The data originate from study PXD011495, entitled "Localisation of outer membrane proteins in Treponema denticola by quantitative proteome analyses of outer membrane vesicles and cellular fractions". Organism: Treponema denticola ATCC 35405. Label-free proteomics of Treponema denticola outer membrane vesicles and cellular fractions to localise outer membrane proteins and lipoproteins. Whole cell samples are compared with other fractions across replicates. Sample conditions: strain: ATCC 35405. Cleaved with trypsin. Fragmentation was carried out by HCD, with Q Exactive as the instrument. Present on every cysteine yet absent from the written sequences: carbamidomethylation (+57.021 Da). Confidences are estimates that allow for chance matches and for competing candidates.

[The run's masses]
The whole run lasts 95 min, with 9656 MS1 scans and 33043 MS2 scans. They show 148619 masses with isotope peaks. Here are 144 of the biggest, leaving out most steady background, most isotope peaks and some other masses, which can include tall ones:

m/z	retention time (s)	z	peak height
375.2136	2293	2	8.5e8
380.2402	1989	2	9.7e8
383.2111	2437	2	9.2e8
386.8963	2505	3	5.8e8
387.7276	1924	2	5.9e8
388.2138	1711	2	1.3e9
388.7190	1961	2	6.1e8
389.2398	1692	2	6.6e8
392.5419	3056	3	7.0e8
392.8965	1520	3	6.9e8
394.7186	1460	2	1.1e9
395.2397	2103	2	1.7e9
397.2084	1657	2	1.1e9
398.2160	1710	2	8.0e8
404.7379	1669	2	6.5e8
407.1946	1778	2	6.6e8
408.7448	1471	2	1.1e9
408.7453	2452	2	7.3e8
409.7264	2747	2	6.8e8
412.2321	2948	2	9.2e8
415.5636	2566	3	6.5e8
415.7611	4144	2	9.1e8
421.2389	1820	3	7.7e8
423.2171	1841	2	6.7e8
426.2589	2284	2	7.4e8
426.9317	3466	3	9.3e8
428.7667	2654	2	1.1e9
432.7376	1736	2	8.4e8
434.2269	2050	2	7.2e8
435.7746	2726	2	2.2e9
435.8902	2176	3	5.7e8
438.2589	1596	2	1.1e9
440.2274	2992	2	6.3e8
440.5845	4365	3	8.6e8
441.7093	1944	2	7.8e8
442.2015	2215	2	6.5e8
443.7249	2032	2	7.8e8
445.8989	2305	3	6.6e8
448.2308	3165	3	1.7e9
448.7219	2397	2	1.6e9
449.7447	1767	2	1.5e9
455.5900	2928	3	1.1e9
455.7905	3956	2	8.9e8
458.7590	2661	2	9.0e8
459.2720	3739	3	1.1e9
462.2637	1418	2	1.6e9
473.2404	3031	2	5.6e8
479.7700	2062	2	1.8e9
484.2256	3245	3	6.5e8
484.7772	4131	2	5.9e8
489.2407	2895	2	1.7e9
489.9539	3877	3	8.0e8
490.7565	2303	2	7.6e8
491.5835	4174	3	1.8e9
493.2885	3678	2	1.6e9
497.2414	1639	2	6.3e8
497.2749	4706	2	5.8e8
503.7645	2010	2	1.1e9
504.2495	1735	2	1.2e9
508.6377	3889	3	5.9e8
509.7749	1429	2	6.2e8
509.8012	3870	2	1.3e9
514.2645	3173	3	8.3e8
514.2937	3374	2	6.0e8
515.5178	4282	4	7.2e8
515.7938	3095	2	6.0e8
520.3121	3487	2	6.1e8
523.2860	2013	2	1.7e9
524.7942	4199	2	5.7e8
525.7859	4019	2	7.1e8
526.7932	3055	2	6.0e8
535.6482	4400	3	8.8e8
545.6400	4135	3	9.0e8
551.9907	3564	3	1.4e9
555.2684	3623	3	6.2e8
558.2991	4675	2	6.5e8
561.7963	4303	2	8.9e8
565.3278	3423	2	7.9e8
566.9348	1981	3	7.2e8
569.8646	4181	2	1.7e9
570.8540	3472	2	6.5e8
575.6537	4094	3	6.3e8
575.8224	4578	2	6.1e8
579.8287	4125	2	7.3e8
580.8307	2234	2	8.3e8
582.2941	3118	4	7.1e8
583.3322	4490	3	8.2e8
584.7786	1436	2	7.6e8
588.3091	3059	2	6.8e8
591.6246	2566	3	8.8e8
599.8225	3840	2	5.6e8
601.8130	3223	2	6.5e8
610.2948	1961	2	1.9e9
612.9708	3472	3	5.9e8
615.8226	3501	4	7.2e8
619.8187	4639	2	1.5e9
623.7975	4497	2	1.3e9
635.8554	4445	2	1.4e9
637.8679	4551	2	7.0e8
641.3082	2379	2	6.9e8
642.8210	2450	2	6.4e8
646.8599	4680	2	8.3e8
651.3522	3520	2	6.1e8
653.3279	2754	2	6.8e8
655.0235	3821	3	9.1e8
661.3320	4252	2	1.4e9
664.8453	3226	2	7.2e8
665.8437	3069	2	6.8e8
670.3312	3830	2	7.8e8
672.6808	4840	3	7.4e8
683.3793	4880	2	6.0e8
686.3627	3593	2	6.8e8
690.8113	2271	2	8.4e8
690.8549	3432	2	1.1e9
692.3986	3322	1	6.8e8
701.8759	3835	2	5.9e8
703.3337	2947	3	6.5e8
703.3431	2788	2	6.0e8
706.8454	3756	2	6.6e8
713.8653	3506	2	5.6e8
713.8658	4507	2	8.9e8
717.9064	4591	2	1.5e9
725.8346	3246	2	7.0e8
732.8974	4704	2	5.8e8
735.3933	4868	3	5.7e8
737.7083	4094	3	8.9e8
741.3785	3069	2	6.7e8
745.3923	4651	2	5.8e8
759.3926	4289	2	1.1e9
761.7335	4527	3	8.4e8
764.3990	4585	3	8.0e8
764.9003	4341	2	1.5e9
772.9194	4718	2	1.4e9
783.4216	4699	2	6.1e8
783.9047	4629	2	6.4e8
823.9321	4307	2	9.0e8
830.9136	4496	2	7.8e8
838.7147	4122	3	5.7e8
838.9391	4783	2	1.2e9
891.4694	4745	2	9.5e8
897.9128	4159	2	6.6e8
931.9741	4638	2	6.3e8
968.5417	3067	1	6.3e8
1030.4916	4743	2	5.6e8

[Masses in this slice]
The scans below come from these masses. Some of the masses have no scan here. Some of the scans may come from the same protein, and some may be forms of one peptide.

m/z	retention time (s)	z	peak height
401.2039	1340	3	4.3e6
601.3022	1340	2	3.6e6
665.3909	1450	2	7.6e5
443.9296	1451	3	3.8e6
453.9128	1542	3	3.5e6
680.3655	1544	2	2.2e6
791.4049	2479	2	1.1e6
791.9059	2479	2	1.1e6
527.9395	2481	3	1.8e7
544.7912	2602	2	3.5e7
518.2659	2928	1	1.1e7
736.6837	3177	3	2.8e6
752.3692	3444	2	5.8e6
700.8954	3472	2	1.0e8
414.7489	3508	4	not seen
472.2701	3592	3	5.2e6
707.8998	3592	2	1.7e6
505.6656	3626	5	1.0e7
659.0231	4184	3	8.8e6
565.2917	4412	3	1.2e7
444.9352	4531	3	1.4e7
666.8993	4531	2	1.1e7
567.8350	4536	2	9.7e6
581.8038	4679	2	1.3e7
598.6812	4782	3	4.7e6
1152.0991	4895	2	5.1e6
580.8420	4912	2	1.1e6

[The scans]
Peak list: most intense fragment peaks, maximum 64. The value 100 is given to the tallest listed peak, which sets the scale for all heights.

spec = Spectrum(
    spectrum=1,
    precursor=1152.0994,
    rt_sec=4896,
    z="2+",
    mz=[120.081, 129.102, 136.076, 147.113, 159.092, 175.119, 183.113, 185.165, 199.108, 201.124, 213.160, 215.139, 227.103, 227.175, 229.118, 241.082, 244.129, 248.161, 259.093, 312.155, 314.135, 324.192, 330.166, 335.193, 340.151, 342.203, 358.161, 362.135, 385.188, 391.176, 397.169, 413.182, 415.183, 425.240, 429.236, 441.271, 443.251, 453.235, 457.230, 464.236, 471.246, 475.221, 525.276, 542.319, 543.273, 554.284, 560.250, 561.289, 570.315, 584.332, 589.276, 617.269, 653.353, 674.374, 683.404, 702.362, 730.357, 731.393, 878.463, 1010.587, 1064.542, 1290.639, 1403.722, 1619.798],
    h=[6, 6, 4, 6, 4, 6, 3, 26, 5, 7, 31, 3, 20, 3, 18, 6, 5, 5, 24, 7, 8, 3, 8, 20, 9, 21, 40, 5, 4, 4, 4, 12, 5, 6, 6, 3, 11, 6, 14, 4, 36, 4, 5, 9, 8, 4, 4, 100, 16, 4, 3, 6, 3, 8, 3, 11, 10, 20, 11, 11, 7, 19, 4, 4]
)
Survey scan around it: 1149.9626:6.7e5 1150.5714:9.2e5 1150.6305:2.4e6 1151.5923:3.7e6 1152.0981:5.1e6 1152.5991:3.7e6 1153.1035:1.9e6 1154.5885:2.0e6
Peptide candidates:
#1 IVEEVLTDLPEWFGLPESTK with an M+1 precursor (confidence 99%)
Assignments: 120.081: immonium F; 129.102: y_1-H2O; 147.113: y_1; 159.092: immonium W; 185.165: a_2; 199.108: internal PE-CO; 201.124: internal VE-CO; 213.160: b_2; 215.139: internal LT; 227.103: internal PE; 229.118: internal VE; 241.082: internal EE-H2O; 248.161: y_2; 259.093: internal EE; 312.155: internal LTD-H2O; 314.135: internal PES; 324.192: b_3-H2O; 330.166: internal LTD; 335.193: y_3; 340.151: internal VEE-H2O; 342.203: b_3; 358.161: internal VEE; 391.176: internal WFG; 413.182: internal PEW; 415.183: internal PEST; 429.236: internal VLTD; 443.251: a_4; 453.235: b_4-H2O; 457.230: internal VEEV; 464.236: y_4; 471.246: b_4; 542.319: a_5; 543.273: y_5-H2O; 560.250: internal PEWF; 561.289: y_5; 570.315: b_5; 617.269: internal PEWFG; 674.374: y_6; 683.404: b_6; 702.362: y_12^2; 730.357: internal PEWFGL; 731.393: y_7; 878.463: y_8; 1064.542: y_9; 1290.639: y_11; 1403.722: y_12; 1619.798: y_14

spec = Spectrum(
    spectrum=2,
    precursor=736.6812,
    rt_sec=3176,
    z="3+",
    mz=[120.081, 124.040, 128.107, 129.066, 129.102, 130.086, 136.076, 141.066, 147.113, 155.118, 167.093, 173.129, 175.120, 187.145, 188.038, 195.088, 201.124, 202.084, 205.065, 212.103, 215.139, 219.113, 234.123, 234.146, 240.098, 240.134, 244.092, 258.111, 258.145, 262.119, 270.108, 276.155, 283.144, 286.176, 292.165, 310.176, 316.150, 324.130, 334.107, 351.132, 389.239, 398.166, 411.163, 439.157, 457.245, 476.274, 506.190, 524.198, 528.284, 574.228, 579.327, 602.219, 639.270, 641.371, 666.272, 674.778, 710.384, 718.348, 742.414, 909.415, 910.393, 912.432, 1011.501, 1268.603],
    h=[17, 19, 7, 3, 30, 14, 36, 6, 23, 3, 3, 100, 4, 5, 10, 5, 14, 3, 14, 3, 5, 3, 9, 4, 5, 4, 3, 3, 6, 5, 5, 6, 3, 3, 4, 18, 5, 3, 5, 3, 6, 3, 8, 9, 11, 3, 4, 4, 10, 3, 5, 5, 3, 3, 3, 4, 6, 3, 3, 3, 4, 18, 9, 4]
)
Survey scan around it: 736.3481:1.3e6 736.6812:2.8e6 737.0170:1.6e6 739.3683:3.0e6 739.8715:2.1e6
Peptide candidates:
#1 TVDEGHYKEYDQTIAFYK with an M+1 precursor (confidence 98%)
Assignments: 120.081: immonium F; 129.102: y_1-H2O; 130.086: y_1-NH3; 136.076: immonium Y; 147.113: y_1; 167.093: internal GH-CO; 173.129: a_2; 187.145: internal TI-CO; 195.088: internal GH; 201.124: b_2; 215.139: internal TI; 219.113: internal AF; 240.134: internal KE-H2O; 244.092: internal DQ; 258.145: internal KE; 286.176: internal TIA; 292.165: y_2-H2O; 310.176: y_2; 316.150: b_3; 324.130: internal EGH; 439.157: internal DEGH; 457.245: y_3; 528.284: y_4; 639.270: b_6; 641.371: y_5; 742.414: y_6

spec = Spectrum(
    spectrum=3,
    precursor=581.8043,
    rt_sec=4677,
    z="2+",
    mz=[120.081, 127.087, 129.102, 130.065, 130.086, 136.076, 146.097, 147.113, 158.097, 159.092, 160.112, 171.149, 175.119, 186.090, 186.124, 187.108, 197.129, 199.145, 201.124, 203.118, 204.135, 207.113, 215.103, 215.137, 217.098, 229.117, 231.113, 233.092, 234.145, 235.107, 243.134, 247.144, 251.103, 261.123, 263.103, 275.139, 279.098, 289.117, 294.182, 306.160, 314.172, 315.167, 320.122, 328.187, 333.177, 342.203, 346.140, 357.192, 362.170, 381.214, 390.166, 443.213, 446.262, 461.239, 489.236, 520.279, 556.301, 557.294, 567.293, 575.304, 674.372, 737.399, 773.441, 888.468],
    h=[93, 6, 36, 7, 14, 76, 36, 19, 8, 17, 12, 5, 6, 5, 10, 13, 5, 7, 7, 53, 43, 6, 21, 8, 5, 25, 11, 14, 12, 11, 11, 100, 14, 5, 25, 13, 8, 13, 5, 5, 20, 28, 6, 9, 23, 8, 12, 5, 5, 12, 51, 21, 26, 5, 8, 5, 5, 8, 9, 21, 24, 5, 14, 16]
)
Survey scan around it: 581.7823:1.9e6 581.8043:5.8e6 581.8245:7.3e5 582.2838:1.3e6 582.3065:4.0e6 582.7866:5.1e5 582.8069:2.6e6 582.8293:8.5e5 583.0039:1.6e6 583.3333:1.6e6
Peptide candidates: no confident match

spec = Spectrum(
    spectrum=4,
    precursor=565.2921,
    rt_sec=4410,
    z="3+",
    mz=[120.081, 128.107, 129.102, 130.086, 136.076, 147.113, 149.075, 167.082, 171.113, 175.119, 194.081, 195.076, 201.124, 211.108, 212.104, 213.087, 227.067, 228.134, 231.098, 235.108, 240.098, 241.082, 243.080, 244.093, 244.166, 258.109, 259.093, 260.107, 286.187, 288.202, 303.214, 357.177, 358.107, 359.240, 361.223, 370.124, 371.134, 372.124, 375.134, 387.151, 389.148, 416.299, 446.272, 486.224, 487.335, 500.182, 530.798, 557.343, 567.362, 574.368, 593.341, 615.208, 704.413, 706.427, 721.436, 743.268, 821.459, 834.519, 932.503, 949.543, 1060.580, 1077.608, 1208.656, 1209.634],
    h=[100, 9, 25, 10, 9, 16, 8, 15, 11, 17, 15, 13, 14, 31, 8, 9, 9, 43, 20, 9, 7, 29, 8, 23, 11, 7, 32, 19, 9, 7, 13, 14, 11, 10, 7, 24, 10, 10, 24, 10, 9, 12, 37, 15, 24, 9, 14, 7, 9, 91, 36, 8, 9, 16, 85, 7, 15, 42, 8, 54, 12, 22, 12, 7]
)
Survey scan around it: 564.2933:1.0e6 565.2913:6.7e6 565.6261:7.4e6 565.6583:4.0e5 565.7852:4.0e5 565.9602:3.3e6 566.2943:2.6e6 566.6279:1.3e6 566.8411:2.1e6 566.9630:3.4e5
Peptide candidates:
#1 VQEEMQDLFSALRK (confidence 99%)
Assignments: 120.081: immonium F; 129.102: y_1-H2O; 130.086: y_1-NH3; 147.113: y_1; 211.108: b_2-NH3; 228.134: b_2; 231.098: internal EE-CO; 235.108: internal FS; 240.098: internal QE-H2O; 241.082: internal EE-H2O; 244.093: internal QD; 258.109: internal QE; 259.093: internal EE; 260.107: internal MQ; 286.187: y_2-NH3; 303.214: y_2; 357.177: b_3; 361.223: y_6^2; 375.134: internal MQD; 387.151: internal QEE; 389.148: internal EMQ; 416.299: y_3; 486.224: b_4; 487.335: y_4; 530.798: y_9-NH3^2; 557.343: y_5-NH3; 574.368: y_5; 704.413: y_6-NH3; 721.436: y_6; 834.519: y_7; 949.543: y_8; 1060.580: y_9-NH3; 1077.608: y_9; 1208.656: y_10

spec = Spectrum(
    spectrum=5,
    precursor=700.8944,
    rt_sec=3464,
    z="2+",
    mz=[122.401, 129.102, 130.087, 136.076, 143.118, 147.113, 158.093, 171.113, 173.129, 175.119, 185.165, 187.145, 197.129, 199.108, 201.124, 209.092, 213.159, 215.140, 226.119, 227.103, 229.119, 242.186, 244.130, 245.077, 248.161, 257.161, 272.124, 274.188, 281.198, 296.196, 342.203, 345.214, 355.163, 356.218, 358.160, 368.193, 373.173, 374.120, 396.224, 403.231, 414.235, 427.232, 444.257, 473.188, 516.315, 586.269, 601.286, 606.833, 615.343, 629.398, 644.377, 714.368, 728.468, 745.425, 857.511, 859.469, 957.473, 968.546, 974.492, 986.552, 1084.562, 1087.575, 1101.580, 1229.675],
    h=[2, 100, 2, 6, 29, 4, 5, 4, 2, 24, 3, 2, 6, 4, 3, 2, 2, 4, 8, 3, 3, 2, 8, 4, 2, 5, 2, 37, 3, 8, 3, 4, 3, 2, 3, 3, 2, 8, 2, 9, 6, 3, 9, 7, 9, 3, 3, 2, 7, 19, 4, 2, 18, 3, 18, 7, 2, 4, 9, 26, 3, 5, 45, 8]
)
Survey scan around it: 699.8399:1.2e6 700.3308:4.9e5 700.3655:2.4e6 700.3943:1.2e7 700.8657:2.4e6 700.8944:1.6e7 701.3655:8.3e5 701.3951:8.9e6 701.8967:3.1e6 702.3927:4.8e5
Peptide candidates:
#1 LTVIDNTSIPATR (confidence 98%)
Assignments: 158.093: y_1-NH3; 175.119: y_1; 187.145: a_2; 197.129: b_2-H2O; 215.140: b_2; 296.196: b_3-H2O; 427.232: y_4-NH3; 444.257: y_4; 644.377: y_6; 745.425: y_7; 859.469: y_8; 957.473: y_9-NH3; 974.492: y_9; 1087.575: y_10
Looks chimeric with: GIKDEEVLIEVR, 2+, precursor 700.39. Ions: 171.113: b_2; 274.188: y_2; 403.231: y_3; 414.235: b_4; 516.315: y_4; 629.398: y_5; 728.468: y_6; 857.511: y_7; 986.552: y_8; 1101.580: y_9; 1229.675: y_10

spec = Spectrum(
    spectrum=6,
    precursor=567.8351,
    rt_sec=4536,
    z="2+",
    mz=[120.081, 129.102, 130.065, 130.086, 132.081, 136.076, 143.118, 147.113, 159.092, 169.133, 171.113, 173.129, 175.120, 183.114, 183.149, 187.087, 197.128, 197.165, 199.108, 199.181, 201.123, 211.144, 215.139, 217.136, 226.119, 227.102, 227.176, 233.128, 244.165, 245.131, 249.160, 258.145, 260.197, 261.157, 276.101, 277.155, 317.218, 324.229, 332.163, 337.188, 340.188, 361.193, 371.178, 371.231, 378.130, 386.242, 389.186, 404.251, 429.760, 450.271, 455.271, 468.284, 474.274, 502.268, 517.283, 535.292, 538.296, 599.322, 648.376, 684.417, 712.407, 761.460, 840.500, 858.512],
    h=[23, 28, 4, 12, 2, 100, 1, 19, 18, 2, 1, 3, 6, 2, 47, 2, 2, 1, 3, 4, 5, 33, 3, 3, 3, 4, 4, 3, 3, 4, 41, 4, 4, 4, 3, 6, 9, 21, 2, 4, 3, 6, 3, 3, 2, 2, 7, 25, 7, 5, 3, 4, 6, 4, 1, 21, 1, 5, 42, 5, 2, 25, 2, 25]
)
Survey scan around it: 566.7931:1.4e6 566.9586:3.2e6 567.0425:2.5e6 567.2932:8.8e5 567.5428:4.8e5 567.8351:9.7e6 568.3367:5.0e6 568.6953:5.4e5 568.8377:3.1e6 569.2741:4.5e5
Peptide candidates:
#1 IYPLLMSGIK (confidence 99%)
Assignments: 129.102: y_1-H2O; 130.086: y_1-NH3; 136.076: immonium Y; 143.118: internal GI-CO; 147.113: y_1; 171.113: internal GI; 183.149: internal PL-CO; 199.181: internal LL-CO; 211.144: internal PL; 217.136: internal LM-CO; 227.176: internal LL; 245.131: internal LM; 249.160: a_2; 258.145: internal SGI; 260.197: y_2; 276.101: internal MSG; 277.155: b_2; 317.218: y_3; 324.229: internal PLL; 332.163: internal LMS; 386.242: y_4-H2O; 389.186: internal LMSG; 404.251: y_4; 429.760: y_8^2; 455.271: internal PLLM; 517.283: y_5-H2O; 535.292: y_5; 599.322: internal PLLMSG; 648.376: y_6; 761.460: y_7; 840.500: y_8-H2O; 858.512: y_8

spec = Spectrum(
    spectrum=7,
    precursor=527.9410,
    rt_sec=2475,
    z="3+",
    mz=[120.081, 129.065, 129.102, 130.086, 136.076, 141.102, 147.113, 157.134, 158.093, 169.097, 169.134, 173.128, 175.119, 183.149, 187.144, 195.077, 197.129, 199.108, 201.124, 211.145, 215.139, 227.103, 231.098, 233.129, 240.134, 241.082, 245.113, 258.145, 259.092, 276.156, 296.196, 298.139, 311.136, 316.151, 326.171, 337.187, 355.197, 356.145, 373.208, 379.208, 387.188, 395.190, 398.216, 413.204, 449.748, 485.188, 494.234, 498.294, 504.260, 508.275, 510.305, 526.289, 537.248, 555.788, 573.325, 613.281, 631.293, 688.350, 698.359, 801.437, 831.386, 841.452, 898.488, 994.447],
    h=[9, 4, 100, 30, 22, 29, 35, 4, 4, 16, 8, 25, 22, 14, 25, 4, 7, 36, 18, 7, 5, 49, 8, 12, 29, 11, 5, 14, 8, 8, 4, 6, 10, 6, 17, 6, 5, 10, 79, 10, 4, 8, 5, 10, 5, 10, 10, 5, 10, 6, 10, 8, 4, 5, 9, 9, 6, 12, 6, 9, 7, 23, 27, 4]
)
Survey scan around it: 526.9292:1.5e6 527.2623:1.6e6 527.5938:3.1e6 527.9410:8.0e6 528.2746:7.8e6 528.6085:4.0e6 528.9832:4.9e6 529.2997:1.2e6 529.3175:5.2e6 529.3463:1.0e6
Peptide candidates:
#1 APEEEKPLDSLPEK (confidence 99%)
Assignments: 129.102: y_1-H2O; 130.086: y_1-NH3; 141.102: a_2; 147.113: y_1; 169.097: b_2; 258.145: y_2-H2O; 276.156: y_2; 298.139: b_3; 316.151: internal LDS; 326.171: internal PLD; 355.197: y_3-H2O; 356.145: internal PEE; 373.208: y_3; 387.188: internal EEK; 413.204: internal PLDS; 449.748: y_8^2; 485.188: internal PEEE; 504.260: y_13^3; 526.289: internal PLDSL; 573.325: y_5; 613.281: internal PEEEK; 688.350: y_6; 698.359: y_12-H2O^2; 801.437: y_7; 898.488: y_8

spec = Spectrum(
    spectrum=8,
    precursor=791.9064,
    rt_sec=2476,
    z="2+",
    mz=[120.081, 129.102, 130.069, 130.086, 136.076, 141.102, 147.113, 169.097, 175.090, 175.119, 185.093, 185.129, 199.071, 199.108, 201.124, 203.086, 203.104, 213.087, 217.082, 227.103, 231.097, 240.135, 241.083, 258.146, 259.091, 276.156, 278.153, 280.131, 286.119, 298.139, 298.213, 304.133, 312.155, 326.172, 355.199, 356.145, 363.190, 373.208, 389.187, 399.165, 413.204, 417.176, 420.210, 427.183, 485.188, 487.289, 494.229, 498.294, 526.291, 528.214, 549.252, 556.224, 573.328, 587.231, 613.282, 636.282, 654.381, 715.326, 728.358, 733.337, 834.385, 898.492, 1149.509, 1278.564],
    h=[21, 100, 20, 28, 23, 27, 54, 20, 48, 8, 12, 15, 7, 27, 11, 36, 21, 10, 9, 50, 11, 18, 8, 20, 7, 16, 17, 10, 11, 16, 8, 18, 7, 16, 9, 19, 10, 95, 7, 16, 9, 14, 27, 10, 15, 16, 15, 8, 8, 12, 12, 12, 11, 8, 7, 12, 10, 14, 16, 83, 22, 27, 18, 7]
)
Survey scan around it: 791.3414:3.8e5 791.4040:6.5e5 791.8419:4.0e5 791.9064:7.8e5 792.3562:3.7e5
Peptide candidates:
#1 APEEEKPLDSLPEK with an M+1 precursor (confidence 99%)
Assignments: 129.102: y_1-H2O; 130.086: y_1-NH3; 141.102: a_2; 147.113: y_1; 169.097: b_2; 258.146: y_2-H2O; 276.156: y_2; 280.131: b_3-H2O; 298.139: b_3; 326.172: internal PLD; 355.199: y_3-H2O; 356.145: internal PEE; 373.208: y_3; 413.204: internal PLDS; 427.183: b_4; 485.188: internal PEEE; 526.291: internal PLDSL; 556.224: b_5; 573.328: y_5; 613.282: internal PEEEK; 898.492: y_8

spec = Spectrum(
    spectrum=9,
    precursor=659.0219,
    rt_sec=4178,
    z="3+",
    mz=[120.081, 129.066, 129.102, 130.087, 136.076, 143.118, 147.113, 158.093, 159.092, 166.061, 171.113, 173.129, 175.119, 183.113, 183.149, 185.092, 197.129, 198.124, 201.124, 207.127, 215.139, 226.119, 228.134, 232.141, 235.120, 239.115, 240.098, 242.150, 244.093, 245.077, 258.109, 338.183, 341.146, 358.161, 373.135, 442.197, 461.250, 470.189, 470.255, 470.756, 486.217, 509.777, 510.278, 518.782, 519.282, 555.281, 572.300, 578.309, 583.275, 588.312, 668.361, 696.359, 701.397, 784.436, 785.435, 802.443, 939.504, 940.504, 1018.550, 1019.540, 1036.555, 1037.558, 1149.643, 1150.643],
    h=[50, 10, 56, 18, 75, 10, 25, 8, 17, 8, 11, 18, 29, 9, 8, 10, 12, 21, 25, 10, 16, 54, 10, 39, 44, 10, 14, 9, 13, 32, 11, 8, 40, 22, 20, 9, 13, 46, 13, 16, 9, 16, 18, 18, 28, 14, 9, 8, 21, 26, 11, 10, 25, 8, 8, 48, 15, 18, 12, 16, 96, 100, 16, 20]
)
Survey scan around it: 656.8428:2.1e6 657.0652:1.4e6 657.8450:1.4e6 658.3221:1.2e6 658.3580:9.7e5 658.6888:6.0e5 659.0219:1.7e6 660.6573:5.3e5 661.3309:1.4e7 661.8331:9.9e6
Peptide candidates:
#1 AGIPQDEILPHTINLEGR with an M+2 precursor (confidence 98%)
Assignments: 129.066: b_2; 158.093: y_1-NH3; 175.119: y_1; 232.141: y_2; 242.150: b_3; 341.146: internal PQD; 358.161: internal DEI; 373.135: internal QDE; 461.250: y_8-H2O^2; 470.189: internal PQDE; 470.255: y_8^2; 470.756: y_8^2+i; 509.777: y_9-H2O^2; 510.278: y_9-H2O^2+i; 518.782: y_9^2; 519.282: y_9^2+i; 583.275: internal PQDEI; 588.312: y_5; 696.359: internal PQDEIL; 701.397: y_6; 784.436: y_7-H2O; 785.435: y_7-H2O+i; 802.443: y_7; 939.504: y_8; 940.504: y_8+i; 1018.550: y_9-H2O; 1036.555: y_9; 1037.558: y_9+i; 1149.643: y_10; 1150.643: y_10+i

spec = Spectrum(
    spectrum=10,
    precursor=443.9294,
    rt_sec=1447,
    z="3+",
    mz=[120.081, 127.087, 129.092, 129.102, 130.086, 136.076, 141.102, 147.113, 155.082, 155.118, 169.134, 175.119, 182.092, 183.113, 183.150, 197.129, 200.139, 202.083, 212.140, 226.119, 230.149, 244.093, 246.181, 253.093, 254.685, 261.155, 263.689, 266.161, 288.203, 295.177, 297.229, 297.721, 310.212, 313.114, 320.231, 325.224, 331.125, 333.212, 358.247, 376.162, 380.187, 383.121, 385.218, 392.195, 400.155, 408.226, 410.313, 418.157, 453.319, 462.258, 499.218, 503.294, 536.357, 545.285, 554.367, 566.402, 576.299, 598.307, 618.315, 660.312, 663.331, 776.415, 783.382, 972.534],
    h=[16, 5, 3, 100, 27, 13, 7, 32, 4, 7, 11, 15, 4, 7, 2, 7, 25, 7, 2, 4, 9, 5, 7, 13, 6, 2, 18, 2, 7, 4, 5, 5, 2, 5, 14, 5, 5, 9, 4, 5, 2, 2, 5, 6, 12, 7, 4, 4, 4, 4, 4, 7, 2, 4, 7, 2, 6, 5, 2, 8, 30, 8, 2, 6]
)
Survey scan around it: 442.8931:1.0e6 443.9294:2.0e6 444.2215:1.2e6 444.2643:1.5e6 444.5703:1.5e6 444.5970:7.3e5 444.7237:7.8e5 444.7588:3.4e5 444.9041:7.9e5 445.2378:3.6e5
Peptide candidates:
#1 TKKPVISNESVK (confidence 99%)
Assignments: 129.102: y_1-H2O; 130.086: y_1-NH3; 147.113: y_1; 212.140: b_2-H2O; 230.149: b_2; 246.181: y_2; 310.212: internal PVI; 313.114: internal SNE-H2O; 325.224: b_6-H2O^2; 331.125: internal SNE; 333.212: y_3; 358.247: b_3; 418.157: internal SNES; 453.319: internal KKPV; 462.258: y_4; 536.357: b_5-H2O; 554.367: b_5; 576.299: y_5; 663.331: y_6; 776.415: y_7; 972.534: y_9

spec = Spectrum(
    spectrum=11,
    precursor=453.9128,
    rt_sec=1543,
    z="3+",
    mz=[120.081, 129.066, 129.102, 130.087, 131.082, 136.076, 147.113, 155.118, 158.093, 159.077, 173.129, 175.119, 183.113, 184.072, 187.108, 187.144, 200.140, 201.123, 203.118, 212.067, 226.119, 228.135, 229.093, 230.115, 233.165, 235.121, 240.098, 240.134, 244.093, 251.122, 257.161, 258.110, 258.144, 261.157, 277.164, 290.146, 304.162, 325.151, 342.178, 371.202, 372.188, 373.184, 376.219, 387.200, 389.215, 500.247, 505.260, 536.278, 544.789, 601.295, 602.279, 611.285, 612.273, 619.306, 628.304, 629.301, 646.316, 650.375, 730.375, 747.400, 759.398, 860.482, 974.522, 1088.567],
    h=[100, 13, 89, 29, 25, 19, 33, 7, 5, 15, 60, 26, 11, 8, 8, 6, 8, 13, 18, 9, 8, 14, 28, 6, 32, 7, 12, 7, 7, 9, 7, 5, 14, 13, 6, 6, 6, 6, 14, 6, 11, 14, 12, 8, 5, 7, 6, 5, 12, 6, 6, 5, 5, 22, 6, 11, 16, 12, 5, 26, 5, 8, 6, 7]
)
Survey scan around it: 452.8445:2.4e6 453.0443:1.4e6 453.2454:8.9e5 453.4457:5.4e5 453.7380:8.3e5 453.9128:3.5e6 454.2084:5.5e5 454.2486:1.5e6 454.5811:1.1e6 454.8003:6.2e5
Peptide candidates:
#1 ASINNIKNETQK (confidence 99%)
Assignments: 129.102: y_1-H2O; 130.087: y_1-NH3; 131.082: a_2; 147.113: y_1; 159.077: b_2; 257.161: y_2-H2O; 258.144: y_2-NH3; 342.178: internal INN; 372.188: internal KNE; 376.219: y_3; 500.247: b_5; 505.260: y_4; 536.278: y_9-NH3^2; 544.789: y_9^2; 601.295: y_5-H2O; 602.279: y_5-NH3; 619.306: y_5; 730.375: y_6-NH3; 747.400: y_6; 860.482: y_7; 974.522: y_8; 1088.567: y_9

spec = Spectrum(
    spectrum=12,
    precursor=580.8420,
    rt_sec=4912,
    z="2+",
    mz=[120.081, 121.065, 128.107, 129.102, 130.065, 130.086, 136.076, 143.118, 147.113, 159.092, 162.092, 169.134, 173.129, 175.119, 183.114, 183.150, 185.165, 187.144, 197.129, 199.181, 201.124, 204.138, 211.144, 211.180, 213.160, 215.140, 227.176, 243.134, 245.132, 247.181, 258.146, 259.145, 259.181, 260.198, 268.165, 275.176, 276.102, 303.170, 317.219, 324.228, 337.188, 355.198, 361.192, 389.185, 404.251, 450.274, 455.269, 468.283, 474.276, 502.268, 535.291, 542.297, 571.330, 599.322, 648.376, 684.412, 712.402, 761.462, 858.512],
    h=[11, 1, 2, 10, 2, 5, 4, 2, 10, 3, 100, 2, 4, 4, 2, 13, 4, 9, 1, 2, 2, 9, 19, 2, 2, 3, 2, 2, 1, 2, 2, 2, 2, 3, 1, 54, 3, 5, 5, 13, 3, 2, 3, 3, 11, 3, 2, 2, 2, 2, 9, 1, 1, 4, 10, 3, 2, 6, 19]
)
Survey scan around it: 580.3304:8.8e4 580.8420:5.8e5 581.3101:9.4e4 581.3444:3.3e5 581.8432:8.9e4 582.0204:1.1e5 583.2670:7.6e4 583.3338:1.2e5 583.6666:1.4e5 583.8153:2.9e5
Compared with scan 6, the neutral mass is about 26.01 Da heavier. Shared peaks include scan 6's y_1, y_2, y_3, y_4, y_5, y_6, y_7 and y_8. Shifted by that mass: scan 6's b_2 to 303.170.
Peptide candidates:
#1 (+26)-IYPLLMSGIK (confidence 90%)
Assignments: 129.102: y_1-H2O; 130.086: y_1-NH3; 136.076: immonium Y; 147.113: y_1; 258.146: internal SGI; 259.145: y_5-H2O^2; 260.198: y_2; 275.176: a_2; 276.102: internal MSG; 303.170: b_2; 317.219: y_3; 324.228: internal PLL; 389.185: internal LMSG; 404.251: y_4; 455.269: internal PLLM; 535.291: y_5; 599.322: internal PLLMSG; 648.376: y_6; 761.462: y_7; 858.512: y_8

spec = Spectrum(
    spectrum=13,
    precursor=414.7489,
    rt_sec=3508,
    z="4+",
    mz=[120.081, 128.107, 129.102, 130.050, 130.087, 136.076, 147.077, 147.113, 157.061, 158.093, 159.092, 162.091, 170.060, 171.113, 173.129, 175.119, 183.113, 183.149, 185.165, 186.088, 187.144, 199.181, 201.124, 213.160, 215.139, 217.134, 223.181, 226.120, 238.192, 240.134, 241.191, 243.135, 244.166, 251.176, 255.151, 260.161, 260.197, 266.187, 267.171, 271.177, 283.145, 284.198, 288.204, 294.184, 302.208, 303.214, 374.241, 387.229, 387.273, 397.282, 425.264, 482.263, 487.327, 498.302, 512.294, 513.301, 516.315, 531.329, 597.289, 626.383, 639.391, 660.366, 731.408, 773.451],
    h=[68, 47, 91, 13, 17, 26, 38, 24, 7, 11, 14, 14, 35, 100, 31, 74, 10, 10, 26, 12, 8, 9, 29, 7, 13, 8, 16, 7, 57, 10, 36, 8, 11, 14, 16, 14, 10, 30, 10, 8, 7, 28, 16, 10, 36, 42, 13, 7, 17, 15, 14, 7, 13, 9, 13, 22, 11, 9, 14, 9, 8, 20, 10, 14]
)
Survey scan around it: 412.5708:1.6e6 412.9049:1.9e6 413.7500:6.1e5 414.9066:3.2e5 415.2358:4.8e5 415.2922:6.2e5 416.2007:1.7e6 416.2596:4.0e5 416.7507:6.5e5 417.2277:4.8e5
Peptide candidates:
#1 IKEVNSLVLELDKR (confidence 75%)
Assignments: 158.093: y_1-NH3; 175.119: y_1; 303.214: y_2; 387.229: y_6^2; 531.329: y_4; 660.366: y_5; 773.451: y_6

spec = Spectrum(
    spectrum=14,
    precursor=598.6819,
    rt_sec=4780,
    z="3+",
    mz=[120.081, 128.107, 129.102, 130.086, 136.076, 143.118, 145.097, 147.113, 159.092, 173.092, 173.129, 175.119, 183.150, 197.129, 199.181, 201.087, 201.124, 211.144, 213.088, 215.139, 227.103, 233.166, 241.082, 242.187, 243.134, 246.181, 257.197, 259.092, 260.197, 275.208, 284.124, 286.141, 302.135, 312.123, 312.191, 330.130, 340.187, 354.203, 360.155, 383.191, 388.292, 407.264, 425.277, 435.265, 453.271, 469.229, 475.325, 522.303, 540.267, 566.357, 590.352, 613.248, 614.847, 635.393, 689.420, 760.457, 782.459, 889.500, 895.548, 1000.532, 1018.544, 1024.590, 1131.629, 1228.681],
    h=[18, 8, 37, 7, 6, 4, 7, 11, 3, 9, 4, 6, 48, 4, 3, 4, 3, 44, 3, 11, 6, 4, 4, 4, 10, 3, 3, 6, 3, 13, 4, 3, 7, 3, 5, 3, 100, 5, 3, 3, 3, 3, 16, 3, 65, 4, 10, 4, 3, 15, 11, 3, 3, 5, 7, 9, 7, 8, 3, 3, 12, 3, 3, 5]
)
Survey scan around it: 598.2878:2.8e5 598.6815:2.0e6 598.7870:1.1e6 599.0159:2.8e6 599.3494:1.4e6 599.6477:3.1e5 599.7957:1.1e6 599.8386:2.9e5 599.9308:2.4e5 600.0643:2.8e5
Peptide candidates: unassigned

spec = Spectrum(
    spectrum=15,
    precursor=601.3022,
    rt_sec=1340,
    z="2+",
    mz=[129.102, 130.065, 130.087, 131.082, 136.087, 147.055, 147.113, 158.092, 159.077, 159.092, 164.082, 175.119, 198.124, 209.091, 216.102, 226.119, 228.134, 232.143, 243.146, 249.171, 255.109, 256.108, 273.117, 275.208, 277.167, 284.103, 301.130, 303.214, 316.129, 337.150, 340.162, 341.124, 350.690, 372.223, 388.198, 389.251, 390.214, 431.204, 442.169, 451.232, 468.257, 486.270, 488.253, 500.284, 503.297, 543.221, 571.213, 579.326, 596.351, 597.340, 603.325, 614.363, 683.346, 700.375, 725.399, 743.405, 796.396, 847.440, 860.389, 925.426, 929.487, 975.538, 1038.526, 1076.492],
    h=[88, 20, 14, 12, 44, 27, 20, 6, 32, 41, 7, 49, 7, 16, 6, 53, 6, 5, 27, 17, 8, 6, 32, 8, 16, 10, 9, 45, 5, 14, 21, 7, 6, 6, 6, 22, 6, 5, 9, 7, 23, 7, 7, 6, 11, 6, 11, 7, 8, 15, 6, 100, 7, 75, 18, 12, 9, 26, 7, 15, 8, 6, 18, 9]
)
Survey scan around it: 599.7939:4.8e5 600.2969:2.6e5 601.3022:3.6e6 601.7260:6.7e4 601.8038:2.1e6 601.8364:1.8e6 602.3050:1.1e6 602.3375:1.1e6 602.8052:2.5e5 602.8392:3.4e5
Peptide candidates:
#1 TGNWEPQNKK (confidence 99%)
Assignments: 129.102: y_1-H2O; 130.087: y_1-NH3; 131.082: a_2; 147.113: y_1; 159.077: b_2; 159.092: immonium W; 255.109: b_3-H2O; 273.117: b_3; 275.208: y_2; 340.162: internal PQN; 372.223: y_3-NH3; 389.251: y_3; 442.169: b_4-NH3; 468.257: internal PQNK; 500.284: y_4-NH3; 571.213: b_5-NH3; 597.340: y_5-NH3; 614.363: y_5; 725.399: y_6-H2O; 743.405: y_6; 929.487: y_7
Looks chimeric with: INKFPAKNDR, 2+, precursor 601.84. Ions: 175.119: y_1; 228.134: b_2; 503.297: b_4; 603.325: y_5; 700.375: y_6; 847.440: y_7; 975.538: y_8

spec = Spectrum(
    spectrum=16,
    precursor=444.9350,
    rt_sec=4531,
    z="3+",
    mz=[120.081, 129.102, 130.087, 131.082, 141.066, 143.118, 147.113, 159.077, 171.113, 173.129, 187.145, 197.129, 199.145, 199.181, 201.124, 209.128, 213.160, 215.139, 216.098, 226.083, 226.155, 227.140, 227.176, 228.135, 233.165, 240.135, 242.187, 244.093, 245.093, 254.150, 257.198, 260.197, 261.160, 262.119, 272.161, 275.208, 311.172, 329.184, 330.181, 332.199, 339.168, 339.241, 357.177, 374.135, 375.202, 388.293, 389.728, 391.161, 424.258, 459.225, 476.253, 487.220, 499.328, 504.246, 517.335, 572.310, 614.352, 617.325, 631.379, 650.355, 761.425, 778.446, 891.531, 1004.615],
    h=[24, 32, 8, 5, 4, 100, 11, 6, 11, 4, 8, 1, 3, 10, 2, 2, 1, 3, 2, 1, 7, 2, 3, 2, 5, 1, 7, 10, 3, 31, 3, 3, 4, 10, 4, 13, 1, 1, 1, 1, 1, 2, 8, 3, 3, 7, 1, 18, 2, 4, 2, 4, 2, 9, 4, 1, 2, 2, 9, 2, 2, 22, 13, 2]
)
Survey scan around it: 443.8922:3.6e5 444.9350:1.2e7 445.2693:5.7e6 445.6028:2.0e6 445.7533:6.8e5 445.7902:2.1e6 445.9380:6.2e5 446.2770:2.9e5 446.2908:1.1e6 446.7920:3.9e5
Peptide candidates:
#1 GIGTLLFNELKK (confidence 99%)
Assignments: 120.081: immonium F; 129.102: y_1-H2O; 130.087: y_1-NH3; 131.082: internal GT-CO; 141.066: internal GT-H2O; 143.118: a_2; 147.113: y_1; 159.077: internal GT; 171.113: b_2; 187.145: internal TL-CO; 197.129: internal TL-H2O; 199.181: internal LL-CO; 215.139: internal TL; 216.098: internal NE-CO; 226.083: internal NE-H2O; 227.176: internal LL; 228.135: b_3; 233.165: internal LF-CO; 242.187: internal LK; 244.093: internal NE; 254.150: internal IGT-H2O; 257.198: y_2-H2O; 261.160: internal LF; 262.119: internal FN; 272.161: internal IGT; 275.208: y_2; 311.172: b_4-H2O; 329.184: b_4; 339.168: internal NEL-H2O; 357.177: internal NEL; 375.202: internal LFN; 388.293: y_3; 389.728: y_6^2; 391.161: internal FNE; 424.258: b_5-H2O; 499.328: y_4-H2O; 504.246: internal LFNE; 517.335: y_4; 614.352: y_5-NH3; 631.379: y_5; 761.425: y_6-NH3; 778.446: y_6; 891.531: y_7; 1004.615: y_8

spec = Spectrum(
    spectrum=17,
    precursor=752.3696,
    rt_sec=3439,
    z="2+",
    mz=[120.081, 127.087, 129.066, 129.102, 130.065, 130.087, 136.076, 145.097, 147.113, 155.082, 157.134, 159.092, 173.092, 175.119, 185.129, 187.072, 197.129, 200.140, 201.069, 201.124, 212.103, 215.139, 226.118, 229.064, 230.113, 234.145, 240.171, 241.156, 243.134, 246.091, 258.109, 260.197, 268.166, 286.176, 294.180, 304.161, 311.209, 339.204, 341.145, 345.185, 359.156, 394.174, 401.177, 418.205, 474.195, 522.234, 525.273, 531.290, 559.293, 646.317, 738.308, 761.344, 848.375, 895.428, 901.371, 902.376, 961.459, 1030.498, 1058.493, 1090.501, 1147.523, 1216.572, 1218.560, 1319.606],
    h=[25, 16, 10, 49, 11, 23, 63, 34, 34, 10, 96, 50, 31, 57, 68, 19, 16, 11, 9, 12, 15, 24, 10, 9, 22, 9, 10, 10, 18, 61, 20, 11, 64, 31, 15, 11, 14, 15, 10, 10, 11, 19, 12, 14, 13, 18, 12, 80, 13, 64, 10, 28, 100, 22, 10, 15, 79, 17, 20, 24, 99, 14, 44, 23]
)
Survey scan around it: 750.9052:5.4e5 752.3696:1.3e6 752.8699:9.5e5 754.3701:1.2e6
Peptide candidates:
#1 ALTAGELSDDLNER (confidence 99%)
Assignments: 129.066: internal AG; 145.097: internal TA-CO; 155.082: internal TA-H2O; 157.134: a_2; 173.092: internal TA; 175.119: y_1; 185.129: b_2; 187.072: internal GE; 197.129: internal LT-H2O; 201.124: internal LS; 212.103: internal TAG-H2O; 215.139: internal LT; 230.113: internal TAG; 243.134: internal EL; 258.109: internal AGE; 268.166: b_3-H2O; 286.176: b_3; 304.161: y_2; 339.204: b_4-H2O; 359.156: internal TAGE; 401.177: y_3-NH3; 418.205: y_3; 531.290: y_4; 646.317: y_5; 761.344: y_6; 848.375: y_7; 961.459: y_8; 1090.501: y_9; 1147.523: y_10; 1218.560: y_11; 1319.606: y_12

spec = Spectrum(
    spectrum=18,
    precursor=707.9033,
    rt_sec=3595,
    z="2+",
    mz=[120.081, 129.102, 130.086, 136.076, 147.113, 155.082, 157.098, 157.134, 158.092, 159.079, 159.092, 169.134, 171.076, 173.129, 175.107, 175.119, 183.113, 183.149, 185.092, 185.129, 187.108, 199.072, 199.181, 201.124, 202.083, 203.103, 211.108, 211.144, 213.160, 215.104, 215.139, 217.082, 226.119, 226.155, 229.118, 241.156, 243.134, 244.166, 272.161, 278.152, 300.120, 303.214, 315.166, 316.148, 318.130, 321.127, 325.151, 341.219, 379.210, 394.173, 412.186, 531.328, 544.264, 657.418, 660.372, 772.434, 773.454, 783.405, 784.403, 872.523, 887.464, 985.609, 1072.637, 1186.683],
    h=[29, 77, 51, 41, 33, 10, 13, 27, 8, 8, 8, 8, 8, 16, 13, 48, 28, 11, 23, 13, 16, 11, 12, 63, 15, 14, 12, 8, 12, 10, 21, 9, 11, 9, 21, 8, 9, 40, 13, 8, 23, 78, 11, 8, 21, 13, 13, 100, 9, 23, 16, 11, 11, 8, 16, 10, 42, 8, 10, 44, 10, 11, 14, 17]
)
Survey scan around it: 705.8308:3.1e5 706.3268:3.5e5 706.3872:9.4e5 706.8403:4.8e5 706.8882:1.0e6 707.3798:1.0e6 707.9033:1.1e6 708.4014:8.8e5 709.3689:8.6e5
Peptide candidates:
#1 EVNSLVLELDKR (confidence 99%)
Assignments: 158.092: y_1-NH3; 175.119: y_1; 201.124: a_2; 211.108: b_2-H2O; 229.118: b_2; 303.214: y_2; 315.166: a_3; 325.151: b_3-H2O; 412.186: b_4-H2O; 531.328: y_4; 660.372: y_5; 773.454: y_6; 872.523: y_7; 985.609: y_8; 1072.637: y_9; 1186.683: y_10

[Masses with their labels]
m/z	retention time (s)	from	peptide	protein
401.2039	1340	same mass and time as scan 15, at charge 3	TGNWEPQNKK	phosphoserine phosphatase (Q73L88)
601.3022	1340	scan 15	TGNWEPQNKK	phosphoserine phosphatase (Q73L88)
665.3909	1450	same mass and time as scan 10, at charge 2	TKKPVISNESVK	Uncharacterized protein (Q73J95)
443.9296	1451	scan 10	TKKPVISNESVK	Uncharacterized protein (Q73J95)
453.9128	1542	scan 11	ASINNIKNETQK	Uncharacterized protein (Q73J95)
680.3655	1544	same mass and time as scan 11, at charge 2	ASINNIKNETQK	Uncharacterized protein (Q73J95)
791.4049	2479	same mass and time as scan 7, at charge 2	APEEEKPLDSLPEK	phosphoserine phosphatase (Q73L88)
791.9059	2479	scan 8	APEEEKPLDSLPEK with an M+1 precursor	phosphoserine phosphatase (Q73L88)
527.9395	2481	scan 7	APEEEKPLDSLPEK	phosphoserine phosphatase (Q73L88)
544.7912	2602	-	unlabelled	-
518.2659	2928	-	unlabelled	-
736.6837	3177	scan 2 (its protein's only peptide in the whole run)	TVDEGHYKEYDQTIAFYK with an M+1 precursor	Acetyltransferase, GNAT family (Q73J28) (rests on one peptide)
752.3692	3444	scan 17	ALTAGELSDDLNER	phosphoserine phosphatase (Q73L88)
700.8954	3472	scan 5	LTVIDNTSIPATR	phosphoserine phosphatase (Q73L88)
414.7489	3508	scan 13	IKEVNSLVLELDKR (uncertain)	Uncharacterized protein (Q73J95), if the peptide is right
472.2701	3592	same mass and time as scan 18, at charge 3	EVNSLVLELDKR	Uncharacterized protein (Q73J95)
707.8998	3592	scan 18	EVNSLVLELDKR	Uncharacterized protein (Q73J95)
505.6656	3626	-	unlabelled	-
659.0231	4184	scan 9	AGIPQDEILPHTINLEGR with an M+2 precursor	phosphoserine phosphatase (Q73L88)
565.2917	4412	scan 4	VQEEMQDLFSALRK	phosphoserine phosphatase (Q73L88)
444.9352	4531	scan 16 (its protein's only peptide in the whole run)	GIGTLLFNELKK	Acetyltransferase, GNAT family (Q73J28) (rests on one peptide)
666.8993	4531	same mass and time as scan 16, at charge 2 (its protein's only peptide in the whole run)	GIGTLLFNELKK	Acetyltransferase, GNAT family (Q73J28) (rests on one peptide)
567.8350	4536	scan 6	IYPLLMSGIK	phosphoserine phosphatase (Q73L88)
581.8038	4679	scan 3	unlabelled	-
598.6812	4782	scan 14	unlabelled	-
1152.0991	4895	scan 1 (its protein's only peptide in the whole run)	IVEEVLTDLPEWFGLPESTK with an M+1 precursor	Acetyltransferase, GNAT family (Q73J28) (rests on one peptide)
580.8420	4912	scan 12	(+26)-IYPLLMSGIK	phosphoserine phosphatase (Q73L88)

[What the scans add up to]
- Scans 1, 2 and 16: 3 peptides of Acetyltransferase, GNAT family (TDE_2748, Q73J28). These scans cover residues 16-35, 84-95 and 108-125 of its 152 residues.
- Scans 4, 5, 6, 7, 8, 9, 12, 15 and 17: 7 peptides of phosphoserine phosphatase (TDE_1977, Q73L88). These scans cover residues 19-28, 84-115, 220-233, 280-292, 349-358 and 383-396 of its 396 residues.
- Scans 10, 11 and 18: 3 peptides of Uncharacterized protein (TDE_2680, Q73J95). These scans cover residues 32-43, 65-76 and 117-128 of its 207 residues. Scan 13 may belong here too.